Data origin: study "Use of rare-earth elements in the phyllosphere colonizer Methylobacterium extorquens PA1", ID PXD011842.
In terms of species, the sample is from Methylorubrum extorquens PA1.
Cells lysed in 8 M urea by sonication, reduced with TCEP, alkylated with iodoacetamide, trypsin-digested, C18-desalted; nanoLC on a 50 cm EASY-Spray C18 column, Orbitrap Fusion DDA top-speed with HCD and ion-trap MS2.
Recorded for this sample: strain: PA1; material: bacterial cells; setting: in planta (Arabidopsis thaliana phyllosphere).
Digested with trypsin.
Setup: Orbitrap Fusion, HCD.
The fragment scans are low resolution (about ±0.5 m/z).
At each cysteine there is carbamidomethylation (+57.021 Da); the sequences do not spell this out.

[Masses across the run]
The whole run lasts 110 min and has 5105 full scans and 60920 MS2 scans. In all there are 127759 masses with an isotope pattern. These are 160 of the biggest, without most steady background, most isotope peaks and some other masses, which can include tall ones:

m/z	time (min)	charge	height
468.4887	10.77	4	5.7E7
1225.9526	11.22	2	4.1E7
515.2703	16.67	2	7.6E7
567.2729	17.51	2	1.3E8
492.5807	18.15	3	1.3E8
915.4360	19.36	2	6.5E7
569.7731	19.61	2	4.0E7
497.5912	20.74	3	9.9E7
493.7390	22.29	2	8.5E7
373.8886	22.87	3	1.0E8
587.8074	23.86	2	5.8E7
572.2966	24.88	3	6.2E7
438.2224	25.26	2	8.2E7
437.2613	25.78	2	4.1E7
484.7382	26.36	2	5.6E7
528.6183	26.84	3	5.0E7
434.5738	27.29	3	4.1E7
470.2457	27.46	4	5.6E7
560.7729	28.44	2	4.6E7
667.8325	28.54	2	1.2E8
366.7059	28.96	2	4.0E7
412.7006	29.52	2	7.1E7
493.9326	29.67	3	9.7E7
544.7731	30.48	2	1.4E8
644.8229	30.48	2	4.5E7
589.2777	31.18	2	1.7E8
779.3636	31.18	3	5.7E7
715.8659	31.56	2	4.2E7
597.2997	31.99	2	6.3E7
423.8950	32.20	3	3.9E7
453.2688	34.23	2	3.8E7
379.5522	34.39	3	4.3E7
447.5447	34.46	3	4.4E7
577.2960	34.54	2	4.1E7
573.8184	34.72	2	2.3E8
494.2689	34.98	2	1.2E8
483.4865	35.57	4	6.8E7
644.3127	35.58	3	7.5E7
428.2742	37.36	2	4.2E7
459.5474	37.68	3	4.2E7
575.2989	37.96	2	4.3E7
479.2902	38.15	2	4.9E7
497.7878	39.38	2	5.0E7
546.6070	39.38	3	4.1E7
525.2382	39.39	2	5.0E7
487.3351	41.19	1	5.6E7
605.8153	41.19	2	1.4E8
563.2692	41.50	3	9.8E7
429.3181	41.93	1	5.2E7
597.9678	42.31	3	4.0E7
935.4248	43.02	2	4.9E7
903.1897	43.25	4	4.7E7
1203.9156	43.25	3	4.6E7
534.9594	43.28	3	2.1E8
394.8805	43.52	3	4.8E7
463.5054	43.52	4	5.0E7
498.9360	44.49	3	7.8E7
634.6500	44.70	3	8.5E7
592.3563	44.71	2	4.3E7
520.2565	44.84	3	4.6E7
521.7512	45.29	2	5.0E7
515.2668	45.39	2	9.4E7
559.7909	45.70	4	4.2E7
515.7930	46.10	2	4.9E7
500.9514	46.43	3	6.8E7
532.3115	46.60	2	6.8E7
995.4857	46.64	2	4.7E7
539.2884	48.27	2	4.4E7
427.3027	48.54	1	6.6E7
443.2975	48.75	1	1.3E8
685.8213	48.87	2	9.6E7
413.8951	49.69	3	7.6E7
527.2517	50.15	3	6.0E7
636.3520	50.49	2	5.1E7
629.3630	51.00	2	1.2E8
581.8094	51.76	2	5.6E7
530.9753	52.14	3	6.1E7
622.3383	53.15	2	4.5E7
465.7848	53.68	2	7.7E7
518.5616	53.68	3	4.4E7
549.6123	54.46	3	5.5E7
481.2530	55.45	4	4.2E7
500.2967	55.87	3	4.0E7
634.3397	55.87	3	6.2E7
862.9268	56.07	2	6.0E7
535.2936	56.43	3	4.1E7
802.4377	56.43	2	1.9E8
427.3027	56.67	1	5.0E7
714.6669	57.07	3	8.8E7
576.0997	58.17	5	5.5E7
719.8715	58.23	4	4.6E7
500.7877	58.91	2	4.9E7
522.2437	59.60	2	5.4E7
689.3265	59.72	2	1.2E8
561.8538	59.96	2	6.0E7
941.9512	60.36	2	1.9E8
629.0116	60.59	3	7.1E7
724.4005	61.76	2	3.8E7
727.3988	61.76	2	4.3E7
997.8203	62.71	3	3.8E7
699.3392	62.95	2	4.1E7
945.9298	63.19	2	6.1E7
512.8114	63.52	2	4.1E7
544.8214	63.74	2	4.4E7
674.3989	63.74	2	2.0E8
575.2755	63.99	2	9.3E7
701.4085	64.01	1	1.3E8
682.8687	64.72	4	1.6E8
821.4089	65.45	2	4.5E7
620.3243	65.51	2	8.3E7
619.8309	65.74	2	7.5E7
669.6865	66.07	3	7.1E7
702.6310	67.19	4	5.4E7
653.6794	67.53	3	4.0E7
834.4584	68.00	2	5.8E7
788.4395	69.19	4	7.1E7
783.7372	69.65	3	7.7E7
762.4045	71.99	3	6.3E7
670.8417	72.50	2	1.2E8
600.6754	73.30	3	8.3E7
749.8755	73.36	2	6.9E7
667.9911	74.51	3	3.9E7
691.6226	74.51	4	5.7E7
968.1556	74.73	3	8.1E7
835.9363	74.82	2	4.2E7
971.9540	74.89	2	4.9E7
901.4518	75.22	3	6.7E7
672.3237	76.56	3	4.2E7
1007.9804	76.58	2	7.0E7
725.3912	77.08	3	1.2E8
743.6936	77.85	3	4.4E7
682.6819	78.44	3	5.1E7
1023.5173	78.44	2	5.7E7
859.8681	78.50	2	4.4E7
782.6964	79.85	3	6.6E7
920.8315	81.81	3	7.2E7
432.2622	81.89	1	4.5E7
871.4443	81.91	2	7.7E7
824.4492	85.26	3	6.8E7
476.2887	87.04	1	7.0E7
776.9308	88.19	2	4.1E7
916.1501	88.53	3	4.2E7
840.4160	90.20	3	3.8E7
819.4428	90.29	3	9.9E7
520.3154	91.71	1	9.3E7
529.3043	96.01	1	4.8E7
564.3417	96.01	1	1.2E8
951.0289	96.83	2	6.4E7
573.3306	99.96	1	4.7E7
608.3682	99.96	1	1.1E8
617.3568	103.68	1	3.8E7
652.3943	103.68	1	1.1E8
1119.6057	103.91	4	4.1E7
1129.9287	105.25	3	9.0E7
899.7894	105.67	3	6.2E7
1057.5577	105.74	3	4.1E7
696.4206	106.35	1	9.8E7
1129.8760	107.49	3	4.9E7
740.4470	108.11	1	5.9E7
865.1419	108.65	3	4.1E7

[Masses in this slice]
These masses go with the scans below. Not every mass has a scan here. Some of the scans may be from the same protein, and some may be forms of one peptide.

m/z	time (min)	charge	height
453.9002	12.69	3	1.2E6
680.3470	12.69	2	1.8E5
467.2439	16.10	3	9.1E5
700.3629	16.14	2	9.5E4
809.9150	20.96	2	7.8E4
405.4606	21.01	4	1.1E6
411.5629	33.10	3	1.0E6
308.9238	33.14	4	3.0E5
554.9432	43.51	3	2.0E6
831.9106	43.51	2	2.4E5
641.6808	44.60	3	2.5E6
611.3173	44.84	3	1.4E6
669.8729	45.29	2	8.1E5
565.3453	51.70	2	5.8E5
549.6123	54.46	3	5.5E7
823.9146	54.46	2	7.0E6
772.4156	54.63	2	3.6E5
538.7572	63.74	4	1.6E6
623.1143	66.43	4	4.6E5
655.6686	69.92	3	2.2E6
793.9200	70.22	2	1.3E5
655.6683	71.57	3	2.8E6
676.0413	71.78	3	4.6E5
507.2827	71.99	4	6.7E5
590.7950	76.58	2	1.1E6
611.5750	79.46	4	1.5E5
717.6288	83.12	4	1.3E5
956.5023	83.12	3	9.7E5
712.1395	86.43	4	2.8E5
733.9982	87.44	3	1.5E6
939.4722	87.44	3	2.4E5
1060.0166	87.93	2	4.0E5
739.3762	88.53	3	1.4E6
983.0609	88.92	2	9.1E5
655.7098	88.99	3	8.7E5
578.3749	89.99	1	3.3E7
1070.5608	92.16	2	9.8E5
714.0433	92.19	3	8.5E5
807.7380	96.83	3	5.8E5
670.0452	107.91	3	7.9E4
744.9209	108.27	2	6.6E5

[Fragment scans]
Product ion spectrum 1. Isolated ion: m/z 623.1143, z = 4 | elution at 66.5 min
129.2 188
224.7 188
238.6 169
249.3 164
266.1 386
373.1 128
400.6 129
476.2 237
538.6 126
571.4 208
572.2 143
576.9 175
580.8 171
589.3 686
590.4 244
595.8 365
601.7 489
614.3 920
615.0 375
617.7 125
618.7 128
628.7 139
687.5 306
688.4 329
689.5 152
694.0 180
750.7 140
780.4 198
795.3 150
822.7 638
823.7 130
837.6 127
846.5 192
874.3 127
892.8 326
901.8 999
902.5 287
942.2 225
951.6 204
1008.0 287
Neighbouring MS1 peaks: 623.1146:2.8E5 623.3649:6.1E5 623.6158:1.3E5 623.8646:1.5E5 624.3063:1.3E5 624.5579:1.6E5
Ions assigned: y6 = 687.5, y12^2+ = 694.0, y13^2+ = 750.7, y15^2+ = 822.7, y19^2+ = 1008.0, b2 = 266.1, b4 = 476.2, b4^2+ = 238.6, b5 = 589.3, b6 = 688.4, b7^2+ = 373.1, b8 = 846.5, b17^2+ = 902.5, y18-H2O^2+ = 942.2, b5-H2O = 571.4, b17^3+ or y17^3+ = 601.7, b15-NH3^2+ or b15-H2O^2+ = 780.4, p-H2O^4+ = 618.7, b5 M+1 = 590.4, b6 M+1 = 689.5
Rank 1: HQPILVGTGSIEKSELIGELLKK [0.90]
From: Protein translocase subunit SecA (secA, B7KUB4, Methylorubrum extorquens)

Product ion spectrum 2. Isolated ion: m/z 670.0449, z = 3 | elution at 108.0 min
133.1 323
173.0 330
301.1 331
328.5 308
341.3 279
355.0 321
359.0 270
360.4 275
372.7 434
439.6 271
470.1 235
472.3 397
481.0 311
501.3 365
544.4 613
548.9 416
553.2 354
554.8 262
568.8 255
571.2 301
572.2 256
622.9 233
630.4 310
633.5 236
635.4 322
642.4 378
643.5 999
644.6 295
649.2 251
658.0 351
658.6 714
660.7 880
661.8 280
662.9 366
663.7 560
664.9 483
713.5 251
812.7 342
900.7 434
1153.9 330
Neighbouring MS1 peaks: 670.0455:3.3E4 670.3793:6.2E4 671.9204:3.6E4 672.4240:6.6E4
Ions assigned: y5 = 544.4, y6 = 643.5, y9 = 900.7, y11^2+ = 548.9, y12 = 1153.9, b1 = 173.0, b4 = 472.3, b5 = 571.2, b6 = 642.4, b7 = 713.5, b12^2+ = 554.8, y3-H2O = 341.3, y12-H2O^2+ or y12-NH3^2+ = 568.8, y6 M+1 = 644.6
Rank 1: (carb)-ETVVVAAAAGPVGSLVGQIAR [0.85] or anything else [0.15]
From: NADP-dependent oxidoreductase (BK022_26070, A0A1S1NZV0, Methylorubrum extorquens)

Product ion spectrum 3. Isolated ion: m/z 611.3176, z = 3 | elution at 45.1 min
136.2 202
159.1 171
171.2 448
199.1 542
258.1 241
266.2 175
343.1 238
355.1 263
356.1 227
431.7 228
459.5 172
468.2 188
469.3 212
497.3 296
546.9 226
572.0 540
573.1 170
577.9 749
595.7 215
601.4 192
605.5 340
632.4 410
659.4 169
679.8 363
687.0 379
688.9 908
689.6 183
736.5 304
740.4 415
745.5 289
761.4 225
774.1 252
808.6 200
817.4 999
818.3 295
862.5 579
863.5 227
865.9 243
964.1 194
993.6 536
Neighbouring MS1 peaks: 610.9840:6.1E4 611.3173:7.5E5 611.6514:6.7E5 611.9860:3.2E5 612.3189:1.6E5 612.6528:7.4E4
Ions assigned: y4 = 469.3, y6 = 761.4, y7 = 862.5, y7^2+ = 431.7, y8 = 993.6, y9^2+ = 546.9, y11^2+ = 632.4, y12^2+ = 688.9, y13^2+ = 745.5, y14^2+ = 774.1, y15^2+ = 817.4, y16^2+ = 865.9, y16^3+ = 577.9, b2 = 199.1, b4 = 343.1, b8 = 740.4, y15-H2O^2+ = 808.6, a2 = 171.2, a3 = 258.1, y8^2+ or y13^3+ = 497.3, p-H2O^3+ = 605.5, immonium Y = 136.2, y7 M+1 = 863.5
Rank 1: TPSGIIGNVMTYEHKGK [0.99]
From: Putative PQQ-linked dehydrogenase (TK0001_4166, A0A2N9ATZ4, Methylorubrum extorquens)

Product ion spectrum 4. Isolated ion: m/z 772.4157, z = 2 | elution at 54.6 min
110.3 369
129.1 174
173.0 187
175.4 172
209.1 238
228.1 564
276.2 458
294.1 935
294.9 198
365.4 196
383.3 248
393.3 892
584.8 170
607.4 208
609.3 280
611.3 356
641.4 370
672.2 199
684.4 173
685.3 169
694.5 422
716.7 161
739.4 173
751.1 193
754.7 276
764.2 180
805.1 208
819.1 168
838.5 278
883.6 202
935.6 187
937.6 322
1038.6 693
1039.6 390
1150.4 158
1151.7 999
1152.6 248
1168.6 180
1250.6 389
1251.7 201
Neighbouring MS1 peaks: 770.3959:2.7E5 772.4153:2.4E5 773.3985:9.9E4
Ions assigned: y1 = 175.4, y5 = 609.3, y7 = 838.5, y8 = 937.6, y9 = 1038.6, y10 = 1151.7, y11 = 1250.6, y12^2+ = 694.5, b3 = 294.1, b4 = 393.3, b6 = 607.4, b9 = 935.6, b3-H2O = 276.2, a2 = 129.1, a4 = 365.4, immonium H = 110.3, y9 M+1 = 1039.6, y10 M+1 = 1152.6, y11 M+1 = 1251.7
Rank 1: GVHVITVNDYLASR [0.99]
From: Protein translocase subunit SecA (secA, B7KUB4, Methylorubrum extorquens)

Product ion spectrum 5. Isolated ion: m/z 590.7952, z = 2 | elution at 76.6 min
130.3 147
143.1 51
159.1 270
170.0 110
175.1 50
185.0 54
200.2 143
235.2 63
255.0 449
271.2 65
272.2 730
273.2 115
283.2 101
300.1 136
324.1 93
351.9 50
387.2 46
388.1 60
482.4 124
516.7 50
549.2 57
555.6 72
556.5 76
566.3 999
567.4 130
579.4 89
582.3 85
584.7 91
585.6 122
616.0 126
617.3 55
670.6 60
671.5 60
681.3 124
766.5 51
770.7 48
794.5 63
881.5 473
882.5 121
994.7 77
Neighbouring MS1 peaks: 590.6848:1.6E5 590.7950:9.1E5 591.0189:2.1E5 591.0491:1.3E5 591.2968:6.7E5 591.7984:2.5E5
Ions assigned: y1 = 175.1, y4 = 566.3, y5 = 681.3, y6 = 794.5, y7 = 881.5, y8 = 994.7, b2 = 300.1, b3 = 387.2, y4-NH3 = 549.2, b4-H2O = 482.4, a2 = 272.2, y4 M+1 = 567.4, y7 M+1 = 882.5
Rank 1: WLSLDPYMR [0.99]
From: NADP-dependent oxidoreductase (BK022_26070, A0A1S1NZV0, Methylorubrum extorquens)

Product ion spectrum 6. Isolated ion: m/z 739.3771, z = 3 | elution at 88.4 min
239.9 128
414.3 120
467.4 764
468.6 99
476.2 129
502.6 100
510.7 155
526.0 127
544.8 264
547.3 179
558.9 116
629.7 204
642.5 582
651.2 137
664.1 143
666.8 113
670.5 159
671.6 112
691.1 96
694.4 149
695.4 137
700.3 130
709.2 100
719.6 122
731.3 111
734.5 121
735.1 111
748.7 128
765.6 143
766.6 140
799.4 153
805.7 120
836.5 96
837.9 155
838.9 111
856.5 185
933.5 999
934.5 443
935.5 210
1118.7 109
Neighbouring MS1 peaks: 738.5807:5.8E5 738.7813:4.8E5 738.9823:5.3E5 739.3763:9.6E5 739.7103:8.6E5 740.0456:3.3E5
Ions assigned: y4 = 476.2, y5 = 547.3, y6 = 694.4, y7 = 765.6, y8 = 836.5, y9 = 933.5, y9^2+ = 467.4, y11 = 1118.7, b6 = 670.5, b7 = 799.4, b8 = 856.5, b12^2+ = 642.5, b13^2+ = 691.1, y9 M+1 = 934.5
Rank 1: AREDVVEGLENAPAAFAGMLR [0.99]
From: NADP-dependent oxidoreductase (BK022_26070, A0A1S1NZV0, Methylorubrum extorquens)

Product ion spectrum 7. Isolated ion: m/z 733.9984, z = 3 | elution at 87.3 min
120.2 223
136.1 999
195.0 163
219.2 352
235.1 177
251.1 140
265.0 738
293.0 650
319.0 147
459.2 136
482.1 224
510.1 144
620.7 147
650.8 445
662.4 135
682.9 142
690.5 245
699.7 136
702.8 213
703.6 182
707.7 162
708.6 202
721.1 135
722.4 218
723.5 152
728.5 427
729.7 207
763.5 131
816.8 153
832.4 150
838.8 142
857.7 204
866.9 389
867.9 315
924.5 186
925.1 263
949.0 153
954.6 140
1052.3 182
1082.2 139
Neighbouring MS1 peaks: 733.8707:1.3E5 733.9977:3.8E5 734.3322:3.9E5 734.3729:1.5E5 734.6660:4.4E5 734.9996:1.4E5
Ions assigned: no ion series assigned
Rank 1: no peptide assigned

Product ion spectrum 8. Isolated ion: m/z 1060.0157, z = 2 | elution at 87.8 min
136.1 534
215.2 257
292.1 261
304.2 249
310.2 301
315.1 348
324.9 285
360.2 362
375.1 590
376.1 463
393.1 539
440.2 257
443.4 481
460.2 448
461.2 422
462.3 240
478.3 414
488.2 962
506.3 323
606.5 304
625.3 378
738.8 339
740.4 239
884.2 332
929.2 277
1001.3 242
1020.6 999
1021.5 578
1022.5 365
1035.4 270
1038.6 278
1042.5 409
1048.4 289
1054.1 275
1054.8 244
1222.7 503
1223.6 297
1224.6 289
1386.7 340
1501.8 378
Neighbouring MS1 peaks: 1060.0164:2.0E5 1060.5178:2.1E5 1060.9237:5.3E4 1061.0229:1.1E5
Ions assigned: y2 = 310.2, y5 = 625.3, y9 = 1020.6, y11 = 1222.7, b3 = 292.1, b4 = 393.1, b5 = 506.3, b5-H2O = 488.2, immonium Y = 136.1, y9 M+1 = 1021.5, y11 M+1 = 1223.6
Rank 1: AGYTLLDYSDPNALTDVYK [0.90]
From: Protein translocase subunit SecA (secA, B7KUB4, Methylorubrum extorquens)

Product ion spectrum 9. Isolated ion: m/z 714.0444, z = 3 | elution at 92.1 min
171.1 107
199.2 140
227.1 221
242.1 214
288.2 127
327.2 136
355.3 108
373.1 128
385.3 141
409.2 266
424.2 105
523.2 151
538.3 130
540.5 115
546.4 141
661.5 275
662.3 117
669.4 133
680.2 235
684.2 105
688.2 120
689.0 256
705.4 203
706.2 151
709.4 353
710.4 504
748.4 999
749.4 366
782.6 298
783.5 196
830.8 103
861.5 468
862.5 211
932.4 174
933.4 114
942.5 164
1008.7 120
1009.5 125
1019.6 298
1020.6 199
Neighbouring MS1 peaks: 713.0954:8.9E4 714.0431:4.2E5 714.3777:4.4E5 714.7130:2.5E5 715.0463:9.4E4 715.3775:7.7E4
Ions assigned: y2 = 288.2, y4 = 546.4, y5 = 661.5, y6 = 748.4, y7 = 861.5, y8 = 932.4, y9 = 1019.6, y12^2+ = 680.2, b2 = 171.1, b3 = 242.1, b4 = 355.3, b6 = 540.5, b8 = 782.6, b10 = 1008.7, b14-H2O^2+ = 688.2, b7^2+ or a4 = 327.2, y5 M+1 = 662.3, y6 M+1 = 749.4, b8 M+1 = 783.5, y8 M+1 = 933.4, y9 M+1 = 1020.6
Rank 1: VAAINALEPEISALSDEELR [0.99]
From: Protein translocase subunit SecA (secA, B7KUB4, Methylorubrum extorquens) (or a close relative)

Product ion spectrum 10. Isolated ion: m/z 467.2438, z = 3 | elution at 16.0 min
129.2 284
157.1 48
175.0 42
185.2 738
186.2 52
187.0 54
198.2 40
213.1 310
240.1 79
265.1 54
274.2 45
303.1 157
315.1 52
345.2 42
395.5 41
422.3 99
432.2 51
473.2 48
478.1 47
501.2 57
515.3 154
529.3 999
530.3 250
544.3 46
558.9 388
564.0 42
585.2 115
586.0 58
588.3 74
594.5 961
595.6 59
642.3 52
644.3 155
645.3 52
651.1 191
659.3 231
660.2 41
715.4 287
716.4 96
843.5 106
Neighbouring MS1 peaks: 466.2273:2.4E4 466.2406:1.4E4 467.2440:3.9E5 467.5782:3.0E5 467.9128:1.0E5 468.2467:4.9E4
Ions assigned: y1 = 175.0, y3 = 303.1, y4 = 432.2, y5 = 529.3, y5^2+ = 265.1, y6 = 644.3, y7 = 715.4, y8 = 843.5, y8^2+ = 422.3, y10^2+ = 515.3, y11^2+ = 558.9, y12^2+ = 594.5, y13^2+ = 651.1, b2 = 213.1, y1-H2O = 157.1, a2 = 185.2, y12-H2O^2+ or b12^2+ = 585.2, y5 M+1 = 530.3, y6 M+1 = 645.3, y7 M+1 = 716.4
Rank 1: VLASGEKADPEAGR [0.99]
From: Protein translocase subunit SecA (secA, B7KUB4, Methylorubrum extorquens)

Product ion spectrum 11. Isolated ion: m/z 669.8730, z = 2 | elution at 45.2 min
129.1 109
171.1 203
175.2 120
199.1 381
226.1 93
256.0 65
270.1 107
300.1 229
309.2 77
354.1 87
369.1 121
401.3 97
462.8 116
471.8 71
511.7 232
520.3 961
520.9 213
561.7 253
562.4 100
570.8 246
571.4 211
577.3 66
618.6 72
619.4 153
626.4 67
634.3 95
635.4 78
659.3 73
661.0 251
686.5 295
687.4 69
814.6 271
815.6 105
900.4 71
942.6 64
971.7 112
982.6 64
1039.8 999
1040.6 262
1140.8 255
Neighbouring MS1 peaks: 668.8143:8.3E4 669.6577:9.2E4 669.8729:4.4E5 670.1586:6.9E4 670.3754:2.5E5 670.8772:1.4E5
Ions assigned: y1 = 175.2, y3 = 401.3, y6 = 686.5, y7 = 814.6, y8 = 942.6, y8^2+ = 471.8, y9 = 1039.8, y9^2+ = 520.3, y10 = 1140.8, y10^2+ = 570.8, y11^2+ = 619.4, b2 = 199.1, b3 = 300.1, y8-H2O^2+ = 462.8, a2 = 171.1, p-H2O^2+ = 661.0, y6 M+1 = 687.4, y7 M+1 = 815.6, y9 M+1 = 1040.6
Rank 1: TPTPQQGEVLLR [0.99]
From: NADP-dependent oxidoreductase (BK022_26070, A0A1S1NZV0, Methylorubrum extorquens)

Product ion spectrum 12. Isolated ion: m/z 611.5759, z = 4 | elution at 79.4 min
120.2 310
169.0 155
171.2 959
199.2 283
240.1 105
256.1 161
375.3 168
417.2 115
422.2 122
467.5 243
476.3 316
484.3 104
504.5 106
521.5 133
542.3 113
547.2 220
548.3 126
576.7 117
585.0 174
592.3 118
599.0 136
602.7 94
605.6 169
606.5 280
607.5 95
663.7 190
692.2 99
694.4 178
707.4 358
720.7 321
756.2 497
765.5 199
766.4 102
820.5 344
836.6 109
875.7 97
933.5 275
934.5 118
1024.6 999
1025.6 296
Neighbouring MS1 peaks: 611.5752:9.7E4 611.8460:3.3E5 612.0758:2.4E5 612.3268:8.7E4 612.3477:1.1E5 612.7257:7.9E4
Against scan 6, this peptide measures about 227.17 Da heavier. The peaks in common include that scan's y4, y5, y6, y7, y9 and y9^2+. Moved by the same mass, divided by the ion's charge: scan 6's b12^2+ to 756.2 (b14^2+ here).
Ions assigned: y4 = 476.3, y5 = 547.2, y6 = 694.4, y7 = 765.5, y9 = 933.5, y9^2+ = 467.5, b10^2+ = 542.3, b11^2+ = 599.0, b12^2+ = 663.7, b13^2+ = 720.7, b14^2+ = 756.2, b14^3+ = 504.5, b17^2+ = 875.7, immonium F = 120.2, y7 M+1 = 766.4, y9 M+1 = 934.5
Rank 1: VKAREDVVEGLENAPAAFAGMLR [0.90]
From: NADP-dependent oxidoreductase (BK022_26070, A0A1S1NZV0, Methylorubrum extorquens)

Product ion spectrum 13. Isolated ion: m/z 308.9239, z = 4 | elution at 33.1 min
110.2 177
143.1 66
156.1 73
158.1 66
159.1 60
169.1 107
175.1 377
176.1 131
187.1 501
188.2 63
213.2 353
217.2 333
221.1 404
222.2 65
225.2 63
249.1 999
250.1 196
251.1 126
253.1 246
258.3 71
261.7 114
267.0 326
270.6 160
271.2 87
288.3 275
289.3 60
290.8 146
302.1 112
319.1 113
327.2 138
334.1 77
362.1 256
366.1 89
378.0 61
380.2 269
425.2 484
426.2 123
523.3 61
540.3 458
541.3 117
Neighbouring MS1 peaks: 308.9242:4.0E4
Ions assigned: y1 = 175.1, y2 = 288.3, y3 = 425.2, y3^2+ = 213.2, y4 = 540.3, y5^2+ = 327.2, y6^2+ = 378.0, b2 = 267.0, b3 = 380.2, b5^2+ = 290.8, y1-NH3 = 158.1, y4-NH3 = 523.3, b2-H2O = 249.1, b3-H2O = 362.1, y3 M+1 = 426.2, y4 M+1 = 541.3
Rank 1: EHLVTLDHLR [0.99]
From: Protein translocase subunit SecA (secA, B7KUB4, Methylorubrum extorquens)

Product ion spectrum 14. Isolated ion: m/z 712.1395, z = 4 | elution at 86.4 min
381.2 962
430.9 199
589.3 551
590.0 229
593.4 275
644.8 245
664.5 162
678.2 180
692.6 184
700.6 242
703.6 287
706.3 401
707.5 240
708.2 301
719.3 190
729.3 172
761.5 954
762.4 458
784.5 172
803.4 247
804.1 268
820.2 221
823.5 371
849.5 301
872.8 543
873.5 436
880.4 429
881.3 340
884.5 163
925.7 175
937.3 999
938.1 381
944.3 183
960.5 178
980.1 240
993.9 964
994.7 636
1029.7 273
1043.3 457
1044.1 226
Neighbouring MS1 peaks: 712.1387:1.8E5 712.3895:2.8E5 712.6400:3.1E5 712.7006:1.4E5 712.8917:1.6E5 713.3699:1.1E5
Ions assigned: y5 = 593.4, y6 = 664.5, y7 = 761.5, y7^2+ = 381.2, y8^2+ = 430.9, y23^3+ = 849.5, b6 = 719.3, b8 = 960.5, b16^2+ = 880.4, b17^2+ = 937.3, b18^2+ = 993.9, b19^2+ = 1043.3, y14-H2O^2+ = 784.5, y16^2+ or y24^3+ = 872.8, y7 M+1 = 762.4
Rank 1: TQAFRDQLAAGTRLDDLLVPAFATVR [0.90]
From: a variant or close relative of Protein translocase subunit SecA (secA, B7KUB4, Methylorubrum extorquens)

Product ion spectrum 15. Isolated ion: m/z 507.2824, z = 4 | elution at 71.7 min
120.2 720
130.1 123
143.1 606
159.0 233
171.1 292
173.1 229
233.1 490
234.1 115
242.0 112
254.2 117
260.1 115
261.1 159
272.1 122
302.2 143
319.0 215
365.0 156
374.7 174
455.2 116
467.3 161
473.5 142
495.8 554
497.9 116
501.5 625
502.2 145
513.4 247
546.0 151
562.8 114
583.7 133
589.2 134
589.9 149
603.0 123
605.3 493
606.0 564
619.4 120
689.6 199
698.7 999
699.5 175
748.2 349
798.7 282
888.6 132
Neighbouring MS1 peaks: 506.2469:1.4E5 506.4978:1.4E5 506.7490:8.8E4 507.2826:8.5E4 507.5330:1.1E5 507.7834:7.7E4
Ions assigned: y5^2+ = 302.2, y8 = 888.6, y9^2+ = 513.4, y10^2+ = 562.8, y11^2+ = 619.4, y13^2+ = 698.7, y14^2+ = 748.2, b2 = 261.1, b10^2+ = 501.5, y1-NH3 = 130.1, y13-H2O^2+ = 689.6, a2 = 233.1, y15^2+ or b16^2+ = 798.7, immonium F = 120.2
Rank 1: FLGLTVGTIVHGLDDGQRK [0.99]
From: Protein translocase subunit SecA (secA, B7KUB4, Methylorubrum extorquens)

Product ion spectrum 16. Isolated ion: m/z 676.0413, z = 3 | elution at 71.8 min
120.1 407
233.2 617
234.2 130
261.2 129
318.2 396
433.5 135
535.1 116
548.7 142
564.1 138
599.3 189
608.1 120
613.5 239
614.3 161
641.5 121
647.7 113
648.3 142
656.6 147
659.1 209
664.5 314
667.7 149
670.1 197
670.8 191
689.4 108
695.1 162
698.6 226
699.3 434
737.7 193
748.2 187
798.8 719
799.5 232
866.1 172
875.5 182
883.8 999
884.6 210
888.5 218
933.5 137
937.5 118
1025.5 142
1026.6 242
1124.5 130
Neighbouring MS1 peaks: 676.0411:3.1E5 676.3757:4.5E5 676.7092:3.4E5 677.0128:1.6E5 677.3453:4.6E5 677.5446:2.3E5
Same neutral mass as scan 15, at another charge and at about the same time. Recurring here: that scan's b2, y8, y13^2+ and y14^2+.
Ions assigned: y8 = 888.5, y9 = 1025.5, y10 = 1124.5, y13^2+ = 698.6, y14^2+ = 748.2, y17^2+ = 883.8, b2 = 261.2, b3 = 318.2, y13-H2O^2+ = 689.4, a2 = 233.2, y15^2+ or b16^2+ = 798.8, immonium F = 120.1
Rank 1: FLGLTVGTIVHGLDDGQRK [0.99]
From: Protein translocase subunit SecA (secA, B7KUB4, Methylorubrum extorquens)

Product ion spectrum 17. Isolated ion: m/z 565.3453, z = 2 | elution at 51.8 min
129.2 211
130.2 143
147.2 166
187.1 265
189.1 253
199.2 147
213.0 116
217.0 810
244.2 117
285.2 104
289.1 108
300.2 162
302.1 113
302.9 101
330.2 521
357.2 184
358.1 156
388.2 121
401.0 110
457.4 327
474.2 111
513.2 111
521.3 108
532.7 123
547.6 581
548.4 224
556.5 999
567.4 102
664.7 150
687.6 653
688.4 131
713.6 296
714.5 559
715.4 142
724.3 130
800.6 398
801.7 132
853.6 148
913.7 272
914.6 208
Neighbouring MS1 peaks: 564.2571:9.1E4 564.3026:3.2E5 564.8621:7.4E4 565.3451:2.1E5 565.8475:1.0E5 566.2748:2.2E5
Ions assigned: y1 = 147.2, y3 = 388.2, y6 = 687.6, y7 = 800.6, y7^2+ = 401.0, y8 = 913.7, y8^2+ = 457.4, b2 = 217.0, b3 = 330.2, y1-H2O = 129.2, b2-H2O = 199.2, a2 = 189.1, a3 = 302.1, p-H2O^2+ = 556.5, y6 M+1 = 688.4, y7 M+1 = 801.7
Rank 1: SELIGELLKK [0.99]
From: Protein translocase subunit SecA (secA, B7KUB4, Methylorubrum extorquens)

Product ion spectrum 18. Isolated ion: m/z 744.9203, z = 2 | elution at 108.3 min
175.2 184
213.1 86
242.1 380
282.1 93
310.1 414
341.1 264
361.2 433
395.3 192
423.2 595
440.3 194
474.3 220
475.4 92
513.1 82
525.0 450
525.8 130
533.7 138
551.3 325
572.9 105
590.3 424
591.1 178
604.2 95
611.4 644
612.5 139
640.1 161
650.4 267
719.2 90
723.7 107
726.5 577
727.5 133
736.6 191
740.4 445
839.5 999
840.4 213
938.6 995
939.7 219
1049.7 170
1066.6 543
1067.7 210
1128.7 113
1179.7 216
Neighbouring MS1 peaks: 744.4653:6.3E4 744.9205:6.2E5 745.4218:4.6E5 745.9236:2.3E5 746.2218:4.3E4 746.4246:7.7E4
Ions assigned: y1 = 175.2, y2 = 361.2, y3 = 474.3, y4 = 611.4, y5 = 726.5, y6 = 839.5, y7 = 938.6, y8 = 1066.6, y9 = 1179.7, y9^2+ = 590.3, y10^2+ = 640.1, b3 = 310.1, b4 = 423.2, b5 = 551.3, b6 = 650.4, b10 = 1128.7, a3 = 282.1, a4 = 395.3, y3 M+1 = 475.4, y4 M+1 = 612.5, y5 M+1 = 727.5, y6 M+1 = 840.4, y7 M+1 = 939.7, y8 M+1 = 1067.7
Rank 1: (pyro)-QVVLQVLDHLWR [0.99]
From: Protein translocase subunit SecA (secA, B7KUB4, Methylorubrum extorquens)

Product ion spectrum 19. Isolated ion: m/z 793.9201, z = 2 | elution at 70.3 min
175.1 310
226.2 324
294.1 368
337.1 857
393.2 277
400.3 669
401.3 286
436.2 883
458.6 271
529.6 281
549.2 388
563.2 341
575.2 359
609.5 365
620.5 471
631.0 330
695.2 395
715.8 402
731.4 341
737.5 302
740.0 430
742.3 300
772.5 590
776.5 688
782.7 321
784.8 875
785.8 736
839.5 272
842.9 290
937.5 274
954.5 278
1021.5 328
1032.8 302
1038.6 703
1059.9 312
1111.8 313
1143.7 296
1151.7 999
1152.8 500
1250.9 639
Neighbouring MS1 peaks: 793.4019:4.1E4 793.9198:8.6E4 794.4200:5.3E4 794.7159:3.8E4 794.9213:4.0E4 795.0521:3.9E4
Ions assigned: y1 = 175.1, y5 = 609.5, y8 = 937.5, y9 = 1038.6, y10 = 1151.7, y11 = 1250.9, b3 = 337.1, b4 = 436.2, b5 = 549.2, p-H2O^2+ = 784.8, y10 M+1 = 1152.8
Rank 1: (carb)-GVHVITVNDYLASR [0.35] or anything else [0.65]
From: Protein translocase subunit SecA (secA, B7KUB4, Methylorubrum extorquens), if the peptide is right

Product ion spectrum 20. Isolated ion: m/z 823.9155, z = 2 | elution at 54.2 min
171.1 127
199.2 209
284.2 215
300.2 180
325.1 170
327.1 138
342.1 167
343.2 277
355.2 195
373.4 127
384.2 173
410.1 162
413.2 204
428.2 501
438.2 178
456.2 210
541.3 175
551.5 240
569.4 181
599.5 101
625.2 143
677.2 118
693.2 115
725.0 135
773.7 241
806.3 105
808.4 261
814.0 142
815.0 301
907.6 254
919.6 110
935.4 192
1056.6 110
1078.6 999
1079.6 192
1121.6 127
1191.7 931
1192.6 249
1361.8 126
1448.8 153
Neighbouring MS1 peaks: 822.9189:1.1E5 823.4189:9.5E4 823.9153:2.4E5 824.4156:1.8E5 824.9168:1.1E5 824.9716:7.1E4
Relative to scan 3, this peptide measures about 185.11 Da lighter. Recurring here: scan 3's b2 and b4. Shifted by that mass, divided by the ion's charge: scan 3's y4 to 284.2 (y2 here), y7 to 677.2 (y5 here), y8 to 808.4 (y6 here), y15^2+ to 725.0 (y13^2+ here), y16^2+ to 773.7 (y14^2+ here).
Ions assigned: y2 = 284.2, y3 = 413.2, y5 = 677.2, y6 = 808.4, y7 = 907.6, y9 = 1078.6, y10 = 1191.7, y12 = 1361.8, y13 = 1448.8, y13^2+ = 725.0, y14^2+ = 773.7, b2 = 199.2, b4 = 343.2, b5 = 456.2, b6 = 569.4, b4-H2O = 325.1, b5-H2O = 438.2, b6-H2O = 551.5, a2 = 171.1, a5 = 428.2, a6 = 541.3, p-H2O^2+ = 815.0, y9 M+1 = 1079.6, y10 M+1 = 1192.6
Rank 1: TPSGIIGNVMTYEHK [0.99]
From: Putative PQQ-linked dehydrogenase (TK0001_4166, A0A2N9ATZ4, Methylorubrum extorquens)

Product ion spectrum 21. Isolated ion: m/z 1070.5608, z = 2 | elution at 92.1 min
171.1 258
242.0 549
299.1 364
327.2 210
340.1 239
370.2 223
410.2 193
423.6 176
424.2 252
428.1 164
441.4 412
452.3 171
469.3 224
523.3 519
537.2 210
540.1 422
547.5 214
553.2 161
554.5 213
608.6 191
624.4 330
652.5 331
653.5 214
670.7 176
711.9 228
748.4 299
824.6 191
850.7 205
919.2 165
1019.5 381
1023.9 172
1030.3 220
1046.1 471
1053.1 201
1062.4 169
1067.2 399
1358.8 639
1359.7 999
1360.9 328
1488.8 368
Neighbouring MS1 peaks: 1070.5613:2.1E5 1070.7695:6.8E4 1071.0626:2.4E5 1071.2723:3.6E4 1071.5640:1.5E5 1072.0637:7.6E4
The same neutral mass as scan 9, in a different charge state and at about the same time. The peaks in common include that scan's b2, b3, b6, y6 and y9.
Ions assigned: y6 = 748.4, y9 = 1019.5, y12 = 1358.8, b2 = 171.1, b3 = 242.0, b5 = 469.3, b6 = 540.1, b5-NH3 = 452.3, b6-NH3 = 523.3, a4 = 327.2, a5 = 441.4, p-NH3^2+ = 1062.4
Rank 1: VAAINALEPEISALSDEELR [0.90]
From: Protein translocase subunit SecA (secA, B7KUB4, Methylorubrum extorquens) (or a close relative)

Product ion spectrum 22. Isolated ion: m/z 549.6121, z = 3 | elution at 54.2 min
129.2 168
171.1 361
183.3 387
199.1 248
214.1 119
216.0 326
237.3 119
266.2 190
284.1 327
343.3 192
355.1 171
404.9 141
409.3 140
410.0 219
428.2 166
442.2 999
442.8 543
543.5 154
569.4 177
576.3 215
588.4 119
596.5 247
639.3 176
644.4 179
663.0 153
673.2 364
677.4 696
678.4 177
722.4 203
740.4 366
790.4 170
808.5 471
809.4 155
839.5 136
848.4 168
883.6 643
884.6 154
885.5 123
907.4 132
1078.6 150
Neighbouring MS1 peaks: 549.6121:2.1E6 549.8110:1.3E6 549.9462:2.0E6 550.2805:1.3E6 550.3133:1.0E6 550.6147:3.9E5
Same neutral mass as scan 20, at another charge and at about the same time. Recurring here: scan 20's b2, b4, b6, y2, y5, y6, y7 and y9.
Ions assigned: y2 = 284.1, y4 = 576.3, y5 = 677.4, y6 = 808.5, y6^2+ = 404.9, y7 = 907.4, y9 = 1078.6, y10^2+ = 596.5, b2 = 199.1, b4 = 343.3, b6 = 569.4, b8 = 740.4, b9 = 839.5, y1-H2O = 129.2, y2-H2O = 266.2, y6-H2O = 790.4, b8-H2O = 722.4, a2 = 171.1, y5 M+1 = 678.4, y6 M+1 = 809.4
Rank 1: TPSGIIGNVMTYEHK [0.99]
From: Putative PQQ-linked dehydrogenase (TK0001_4166, A0A2N9ATZ4, Methylorubrum extorquens)

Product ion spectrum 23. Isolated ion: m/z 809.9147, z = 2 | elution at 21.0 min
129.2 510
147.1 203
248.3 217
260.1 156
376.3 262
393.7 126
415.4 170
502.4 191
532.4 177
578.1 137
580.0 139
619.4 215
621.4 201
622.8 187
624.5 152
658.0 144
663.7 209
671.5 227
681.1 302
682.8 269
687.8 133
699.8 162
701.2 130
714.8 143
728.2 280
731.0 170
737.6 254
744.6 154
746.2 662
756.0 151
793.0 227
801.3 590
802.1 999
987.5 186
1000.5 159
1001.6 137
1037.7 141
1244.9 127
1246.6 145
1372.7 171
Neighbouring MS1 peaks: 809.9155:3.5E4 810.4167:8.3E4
Ions assigned: y1 = 147.1, y2 = 248.3, y4 = 376.3, y6 = 619.4, y9^2+ = 502.4, y11 = 1246.6, y13^2+ = 744.6, b2 = 260.1, b8 = 1000.5, y1-H2O = 129.2, y12-H2O^2+ = 671.5, p-H2O^2+ = 801.3
Rank 1: MKLNEIRDNEGATK [0.99]
From: Large ribosomal subunit protein uL15 (rplO, A9W4S1, Methylorubrum extorquens)

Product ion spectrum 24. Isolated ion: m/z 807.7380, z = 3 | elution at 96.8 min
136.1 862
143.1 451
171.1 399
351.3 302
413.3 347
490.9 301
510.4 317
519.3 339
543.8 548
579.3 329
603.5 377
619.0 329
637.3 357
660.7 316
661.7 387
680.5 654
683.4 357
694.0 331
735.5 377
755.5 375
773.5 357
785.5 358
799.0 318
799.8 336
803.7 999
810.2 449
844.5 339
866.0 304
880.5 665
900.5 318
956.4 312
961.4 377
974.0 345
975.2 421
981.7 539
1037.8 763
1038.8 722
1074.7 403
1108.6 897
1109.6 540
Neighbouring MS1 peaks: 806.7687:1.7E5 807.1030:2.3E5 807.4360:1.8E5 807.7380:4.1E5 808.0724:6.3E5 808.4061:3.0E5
Ions assigned: no ion series assigned
Rank 1: none found

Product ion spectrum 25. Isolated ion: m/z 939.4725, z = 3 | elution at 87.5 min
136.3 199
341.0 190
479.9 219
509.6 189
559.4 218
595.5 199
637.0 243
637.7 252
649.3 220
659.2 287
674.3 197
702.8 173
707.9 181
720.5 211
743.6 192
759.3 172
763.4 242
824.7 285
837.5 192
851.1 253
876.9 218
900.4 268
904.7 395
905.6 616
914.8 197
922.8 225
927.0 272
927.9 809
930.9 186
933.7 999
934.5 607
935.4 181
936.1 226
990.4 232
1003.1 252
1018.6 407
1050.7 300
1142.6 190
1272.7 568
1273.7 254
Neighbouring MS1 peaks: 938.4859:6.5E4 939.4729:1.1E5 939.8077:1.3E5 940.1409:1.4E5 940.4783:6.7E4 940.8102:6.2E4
Ions assigned: y6 = 649.3, y7 = 720.5, y9 = 934.5, y13 = 1272.7, y13^2+ = 637.0, y19^2+ = 900.4, b7 = 905.6, b8 = 1018.6, b9^2+ = 559.4, p-H2O^3+ = 933.7, immonium Y = 136.3, y9 M+1 = 935.4, y13 M+1 = 1273.7
Rank 1: FHEQEAYIVAEAGVPGAITIATNMAGR [0.90]
From: Protein translocase subunit SecA (secA, B7KUB4, Methylorubrum extorquens)

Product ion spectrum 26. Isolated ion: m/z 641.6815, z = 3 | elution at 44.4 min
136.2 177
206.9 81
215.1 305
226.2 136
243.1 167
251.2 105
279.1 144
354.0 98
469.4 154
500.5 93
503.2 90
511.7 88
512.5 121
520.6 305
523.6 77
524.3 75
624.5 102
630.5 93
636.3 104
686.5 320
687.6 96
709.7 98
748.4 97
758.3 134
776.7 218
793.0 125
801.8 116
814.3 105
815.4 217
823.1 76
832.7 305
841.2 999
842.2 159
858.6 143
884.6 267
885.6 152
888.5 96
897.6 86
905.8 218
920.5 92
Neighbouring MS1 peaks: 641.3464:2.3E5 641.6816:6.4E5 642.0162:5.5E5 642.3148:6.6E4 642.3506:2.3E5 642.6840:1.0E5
Compared with scan 11, the neutral mass is about 584.29 Da heavier. Recurring here: scan 11's y6, y7 and y9^2+. Shifted by that mass: scan 11's b3 to 884.6 (b8 here).
Ions assigned: y4 = 500.5, y6 = 686.5, y7 = 814.3, y9^2+ = 520.6, y14^2+ = 776.7, y15^2+ = 841.2, y16^2+ = 905.8, b2 = 243.1, b8 = 884.6, a2 = 215.1, y6 M+1 = 687.6, b8 M+1 = 885.6
Rank 1: LEEGRTPTPQQGEVLLR [0.90]
From: NADP-dependent oxidoreductase (BK022_26070, A0A1S1NZV0, Methylorubrum extorquens)

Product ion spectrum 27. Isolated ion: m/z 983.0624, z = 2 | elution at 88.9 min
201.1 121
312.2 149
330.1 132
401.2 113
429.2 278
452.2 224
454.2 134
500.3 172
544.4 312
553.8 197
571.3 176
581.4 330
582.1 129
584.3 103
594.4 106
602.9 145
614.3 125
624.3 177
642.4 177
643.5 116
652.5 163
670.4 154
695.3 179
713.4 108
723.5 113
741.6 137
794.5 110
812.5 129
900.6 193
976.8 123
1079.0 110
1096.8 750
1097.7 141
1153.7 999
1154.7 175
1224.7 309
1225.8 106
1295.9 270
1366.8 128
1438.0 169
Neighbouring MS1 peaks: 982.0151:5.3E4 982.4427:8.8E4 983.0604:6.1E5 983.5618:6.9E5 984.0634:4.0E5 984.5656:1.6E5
Compared with scan 2, the neutral mass is about 43.00 Da lighter. Shared peaks include that scan's y5, y9 and y12. Shifted by that mass: scan 2's b4 to 429.2, b7 to 670.4.
Ions assigned: y5 = 544.4, y9 = 900.6, y11 = 1096.8, y12 = 1153.7, y13 = 1224.7, y14 = 1295.9, y15 = 1366.8, y16 = 1438.0, b3 = 330.1, b4 = 429.2, b7 = 670.4, b8 = 741.6, b9 = 812.5, b3-H2O = 312.2, b6-H2O = 581.4, b7-H2O = 652.5, b8-H2O = 723.5, b9-H2O = 794.5, a4 = 401.2, a6 = 571.3, a7 = 642.4, a8 = 713.4, a5 or y10^2+ = 500.3, y11 M+1 = 1097.7, y12 M+1 = 1154.7, y13 M+1 = 1225.8
Rank 1: ETVVVAAAAGPVGSLVGQIAR [0.99]
From: NADP-dependent oxidoreductase (BK022_26070, A0A1S1NZV0, Methylorubrum extorquens)

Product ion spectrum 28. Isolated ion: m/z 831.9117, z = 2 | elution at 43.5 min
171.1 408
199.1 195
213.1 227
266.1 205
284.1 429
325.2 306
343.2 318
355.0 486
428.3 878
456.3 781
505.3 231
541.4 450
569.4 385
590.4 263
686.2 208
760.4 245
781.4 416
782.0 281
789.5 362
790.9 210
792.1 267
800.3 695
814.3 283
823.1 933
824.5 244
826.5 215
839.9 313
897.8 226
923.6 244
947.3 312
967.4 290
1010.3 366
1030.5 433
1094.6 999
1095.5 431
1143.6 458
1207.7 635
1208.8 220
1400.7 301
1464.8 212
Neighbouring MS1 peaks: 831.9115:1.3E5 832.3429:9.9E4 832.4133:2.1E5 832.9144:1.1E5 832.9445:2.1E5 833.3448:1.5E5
Against scan 20, this peptide measures about 15.99 Da heavier. Recurring here: that scan's b2, b4, b5, b6 and y2. Shifted by that mass: that scan's y6 to 824.5, y7 to 923.6, y9 to 1094.6, y10 to 1207.7, y13 to 1464.8.
Ions assigned: y2 = 284.1, y6 = 824.5, y7 = 923.6, y9 = 1094.6, y10 = 1207.7, y13 = 1464.8, y14^2+ = 781.4, b2 = 199.1, b4 = 343.2, b5 = 456.3, b6 = 569.4, y2-H2O = 266.1, b4-H2O = 325.2, a2 = 171.1, a6 = 541.4, p-H2O^2+ = 823.1, y9 M+1 = 1095.5, y10 M+1 = 1208.8
Rank 1: TPSGIIGNVM(ox)TYEHK [0.99]
From: Putative PQQ-linked dehydrogenase (TK0001_4166, A0A2N9ATZ4, Methylorubrum extorquens)

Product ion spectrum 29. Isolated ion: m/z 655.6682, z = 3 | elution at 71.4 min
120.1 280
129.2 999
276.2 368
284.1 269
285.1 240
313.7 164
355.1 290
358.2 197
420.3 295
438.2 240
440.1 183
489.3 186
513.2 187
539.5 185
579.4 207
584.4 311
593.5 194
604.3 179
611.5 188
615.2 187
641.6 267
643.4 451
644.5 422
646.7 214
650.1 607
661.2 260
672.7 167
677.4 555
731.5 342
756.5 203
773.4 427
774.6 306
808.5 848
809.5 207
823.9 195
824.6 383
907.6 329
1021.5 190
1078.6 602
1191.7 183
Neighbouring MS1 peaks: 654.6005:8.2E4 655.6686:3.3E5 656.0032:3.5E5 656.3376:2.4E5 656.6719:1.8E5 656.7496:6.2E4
Compared with scan 20, the neutral mass is about 318.17 Da heavier. The peaks in common include scan 20's y2, y5, y6, y7, y9, y10 and y14^2+. Moved by the same mass: that scan's b4 to 661.2 (b6 here).
Ions assigned: y2 = 284.1, y5 = 677.4, y6 = 808.5, y7 = 907.6, y8 = 1021.5, y9 = 1078.6, y10 = 1191.7, y14^2+ = 773.4, y15^2+ = 823.9, b3 = 420.3, b5 = 604.3, b6 = 661.2, b11^2+ = 579.4, y1-H2O = 129.2, y12-H2O^2+ = 672.7, b6-H2O = 643.4, b7-H2O = 756.5, a4 = 489.3, p-H2O^3+ = 650.1, immonium F = 120.1, y6 M+1 = 809.5
Rank 1: (carb)-FKTPSGIIGNVMTYEHK [0.85] or anything else [0.15]
From: Putative PQQ-linked dehydrogenase (TK0001_4166, A0A2N9ATZ4, Methylorubrum extorquens)

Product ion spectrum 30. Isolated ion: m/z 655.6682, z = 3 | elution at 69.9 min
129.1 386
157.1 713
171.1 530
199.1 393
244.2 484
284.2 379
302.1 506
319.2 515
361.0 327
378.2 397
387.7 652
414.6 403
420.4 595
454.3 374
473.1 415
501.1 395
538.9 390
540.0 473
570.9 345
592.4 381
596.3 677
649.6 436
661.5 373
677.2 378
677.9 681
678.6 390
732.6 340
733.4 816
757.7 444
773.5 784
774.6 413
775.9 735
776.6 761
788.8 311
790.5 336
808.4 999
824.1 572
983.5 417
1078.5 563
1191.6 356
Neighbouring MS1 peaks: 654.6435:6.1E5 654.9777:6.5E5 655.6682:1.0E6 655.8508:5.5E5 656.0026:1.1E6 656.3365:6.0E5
Same precursor as scan 29. Shared peaks include scan 29's b3, y2, y5, y6, y9, y10, y14^2+ and y15^2+.
Ions assigned: y2 = 284.2, y5 = 677.2, y6 = 808.4, y9 = 1078.5, y9^2+ = 540.0, y10 = 1191.6, y10^2+ = 596.3, y14^2+ = 773.5, y15^2+ = 824.1, y16^3+ = 592.4, b2 = 319.2, b3 = 420.4, b7^2+ = 387.7, b9^2+ = 473.1, y1-H2O = 129.1
Rank 1: (carb)-FKTPSGIIGNVMTYEHK [0.85] or anything else [0.15]
From: Putative PQQ-linked dehydrogenase (TK0001_4166, A0A2N9ATZ4, Methylorubrum extorquens)

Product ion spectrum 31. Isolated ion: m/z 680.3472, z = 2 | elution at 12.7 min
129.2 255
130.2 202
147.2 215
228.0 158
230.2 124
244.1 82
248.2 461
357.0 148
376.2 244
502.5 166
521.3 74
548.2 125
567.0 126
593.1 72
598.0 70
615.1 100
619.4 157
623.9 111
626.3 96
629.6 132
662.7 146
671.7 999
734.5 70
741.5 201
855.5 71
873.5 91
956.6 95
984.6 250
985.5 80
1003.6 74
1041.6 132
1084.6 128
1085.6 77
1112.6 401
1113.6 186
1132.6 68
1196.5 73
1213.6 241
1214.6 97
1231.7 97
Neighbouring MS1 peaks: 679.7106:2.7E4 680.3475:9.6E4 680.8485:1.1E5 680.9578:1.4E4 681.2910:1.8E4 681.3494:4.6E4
Compared with scan 23, this peptide measures about 259.13 Da lighter. Recurring here: that scan's y1, y2, y4, y6 and y9^2+. Shifted by that mass: that scan's b8 to 741.5 (b6 here).
Ions assigned: y1 = 147.2, y2 = 248.2, y4 = 376.2, y6 = 619.4, y7 = 734.5, y9 = 1003.6, y9^2+ = 502.5, y10 = 1132.6, y10^2+ = 567.0, y11^2+ = 623.9, b5 = 626.3, b6 = 741.5, b7 = 855.5, b8 = 984.6, b9 = 1041.6, b9^2+ = 521.3, b10 = 1112.6, b11 = 1213.6, y1-H2O = 129.2, y2-H2O = 230.2, y8-NH3 = 873.5, b11-NH3 = 1196.5, p-H2O^2+ = 671.7, b8 M+1 = 985.5, b10 M+1 = 1113.6, b11 M+1 = 1214.6
Rank 1: LNEIRDNEGATK [0.99]
From: Large ribosomal subunit protein uL15 (rplO, A9W4S1, Methylorubrum extorquens)

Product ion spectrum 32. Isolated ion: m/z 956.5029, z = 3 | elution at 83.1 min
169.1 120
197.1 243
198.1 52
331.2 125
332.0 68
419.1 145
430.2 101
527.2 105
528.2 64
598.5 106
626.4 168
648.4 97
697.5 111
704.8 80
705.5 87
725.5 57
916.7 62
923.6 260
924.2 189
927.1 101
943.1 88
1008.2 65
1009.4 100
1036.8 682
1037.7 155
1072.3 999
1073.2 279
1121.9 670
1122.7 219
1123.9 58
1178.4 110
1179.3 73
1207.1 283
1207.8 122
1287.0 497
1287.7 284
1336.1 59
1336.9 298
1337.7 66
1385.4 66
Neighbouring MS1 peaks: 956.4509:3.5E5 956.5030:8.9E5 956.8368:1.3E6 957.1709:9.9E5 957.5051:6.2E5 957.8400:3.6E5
Ions assigned: y3 = 419.1, y7^2+ = 430.2, y12^2+ = 648.4, y13^2+ = 704.8, y18^2+ = 1008.2, y19^2+ = 1036.8, y20^2+ = 1072.3, y21^2+ = 1121.9, y22^2+ = 1178.4, y23^2+ = 1207.1, y24^2+ = 1287.0, y25^2+ = 1336.1, y26^3+ = 923.6, b2 = 197.1, b6 = 626.4, b7 = 725.5, a2 = 169.1
Rank 1: VPVCGLVAGYNLSELPAGPDRSPVLMR [0.90]
From: NADP-dependent oxidoreductase (BK022_26070, A0A1S1NZV0, Methylorubrum extorquens)

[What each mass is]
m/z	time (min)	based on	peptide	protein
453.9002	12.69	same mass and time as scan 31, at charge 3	LNEIRDNEGATK	rplO
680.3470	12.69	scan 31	LNEIRDNEGATK	rplO
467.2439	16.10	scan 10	VLASGEKADPEAGR	secA
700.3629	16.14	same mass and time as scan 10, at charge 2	VLASGEKADPEAGR	secA
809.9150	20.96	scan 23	MKLNEIRDNEGATK	rplO
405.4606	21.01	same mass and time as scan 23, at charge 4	MKLNEIRDNEGATK	rplO
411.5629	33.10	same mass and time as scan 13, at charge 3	EHLVTLDHLR	secA
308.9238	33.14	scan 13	EHLVTLDHLR	secA
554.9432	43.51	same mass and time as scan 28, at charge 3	TPSGIIGNVM(ox)TYEHK	Putative PQQ-linked dehydrogenase (A0A2N9ATZ4)
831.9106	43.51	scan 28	TPSGIIGNVM(ox)TYEHK	Putative PQQ-linked dehydrogenase (A0A2N9ATZ4)
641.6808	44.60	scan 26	LEEGRTPTPQQGEVLLR	NADP-dependent oxidoreductase (A0A1S1NZV0)
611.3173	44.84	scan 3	TPSGIIGNVMTYEHKGK	Putative PQQ-linked dehydrogenase (A0A2N9ATZ4)
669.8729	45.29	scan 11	TPTPQQGEVLLR	NADP-dependent oxidoreductase (A0A1S1NZV0)
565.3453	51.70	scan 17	SELIGELLKK	secA
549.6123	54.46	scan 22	TPSGIIGNVMTYEHK	Putative PQQ-linked dehydrogenase (A0A2N9ATZ4)
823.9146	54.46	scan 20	TPSGIIGNVMTYEHK	Putative PQQ-linked dehydrogenase (A0A2N9ATZ4)
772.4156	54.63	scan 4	GVHVITVNDYLASR	secA
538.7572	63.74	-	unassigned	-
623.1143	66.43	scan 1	HQPILVGTGSIEKSELIGELLKK	secA
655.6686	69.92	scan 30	(carb)-FKTPSGIIGNVMTYEHK	Putative PQQ-linked dehydrogenase (A0A2N9ATZ4)
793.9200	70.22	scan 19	(carb)-GVHVITVNDYLASR (only a guess)	secA, if the peptide is right
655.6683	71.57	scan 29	(carb)-FKTPSGIIGNVMTYEHK	Putative PQQ-linked dehydrogenase (A0A2N9ATZ4)
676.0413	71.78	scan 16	FLGLTVGTIVHGLDDGQRK	secA
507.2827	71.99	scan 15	FLGLTVGTIVHGLDDGQRK	secA
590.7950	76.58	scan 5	WLSLDPYMR	NADP-dependent oxidoreductase (A0A1S1NZV0)
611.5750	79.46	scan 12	VKAREDVVEGLENAPAAFAGMLR	NADP-dependent oxidoreductase (A0A1S1NZV0)
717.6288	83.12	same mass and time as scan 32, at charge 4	VPVCGLVAGYNLSELPAGPDRSPVLMR	NADP-dependent oxidoreductase (A0A1S1NZV0)
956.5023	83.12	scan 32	VPVCGLVAGYNLSELPAGPDRSPVLMR	NADP-dependent oxidoreductase (A0A1S1NZV0)
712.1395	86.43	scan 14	TQAFRDQLAAGTRLDDLLVPAFATVR	a variant or close relative of secA
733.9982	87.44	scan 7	unassigned	-
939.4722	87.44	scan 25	FHEQEAYIVAEAGVPGAITIATNMAGR	secA
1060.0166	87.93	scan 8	AGYTLLDYSDPNALTDVYK	secA
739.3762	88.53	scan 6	AREDVVEGLENAPAAFAGMLR	NADP-dependent oxidoreductase (A0A1S1NZV0)
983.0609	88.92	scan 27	ETVVVAAAAGPVGSLVGQIAR	NADP-dependent oxidoreductase (A0A1S1NZV0)
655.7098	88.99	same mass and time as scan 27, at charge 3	ETVVVAAAAGPVGSLVGQIAR	NADP-dependent oxidoreductase (A0A1S1NZV0)
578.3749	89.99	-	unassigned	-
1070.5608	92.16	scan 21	VAAINALEPEISALSDEELR	secA (or a close relative)
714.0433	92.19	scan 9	VAAINALEPEISALSDEELR	secA (or a close relative)
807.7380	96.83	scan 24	unassigned	-
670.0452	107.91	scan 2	(carb)-ETVVVAAAAGPVGSLVGQIAR	NADP-dependent oxidoreductase (A0A1S1NZV0)
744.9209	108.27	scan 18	(pyro)-QVVLQVLDHLWR	secA

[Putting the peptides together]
- Scans 1, 4, 8, 9, 10, 13, 14, 15, 16, 17, 18, 21 and 25: 11 peptides of Protein translocase subunit SecA (secA, B7KUB4, Methylorubrum extorquens) or of its close relatives. Scan 19 may belong here too.
- Scans 2, 5, 6, 11, 12, 26, 27 and 32: 7 peptides of NADP-dependent oxidoreductase (BK022_26070, A0A1S1NZV0, Methylorubrum extorquens). These scans cover residues 25-41, 44-52, 148-168, 241-267 and 304-326 of its 338 residues.
- Scans 3, 20, 22, 28, 29 and 30: 3 peptides of Putative PQQ-linked dehydrogenase (TK0001_4166, A0A2N9ATZ4, Methylorubrum extorquens). These scans cover residues 533-551 of its 606 residues.
- Scans 23 and 31: 2 peptides of Large ribosomal subunit protein uL15 (rplO, A9W4S1, Methylorubrum extorquens). These scans cover residues 1-14 of its 169 residues.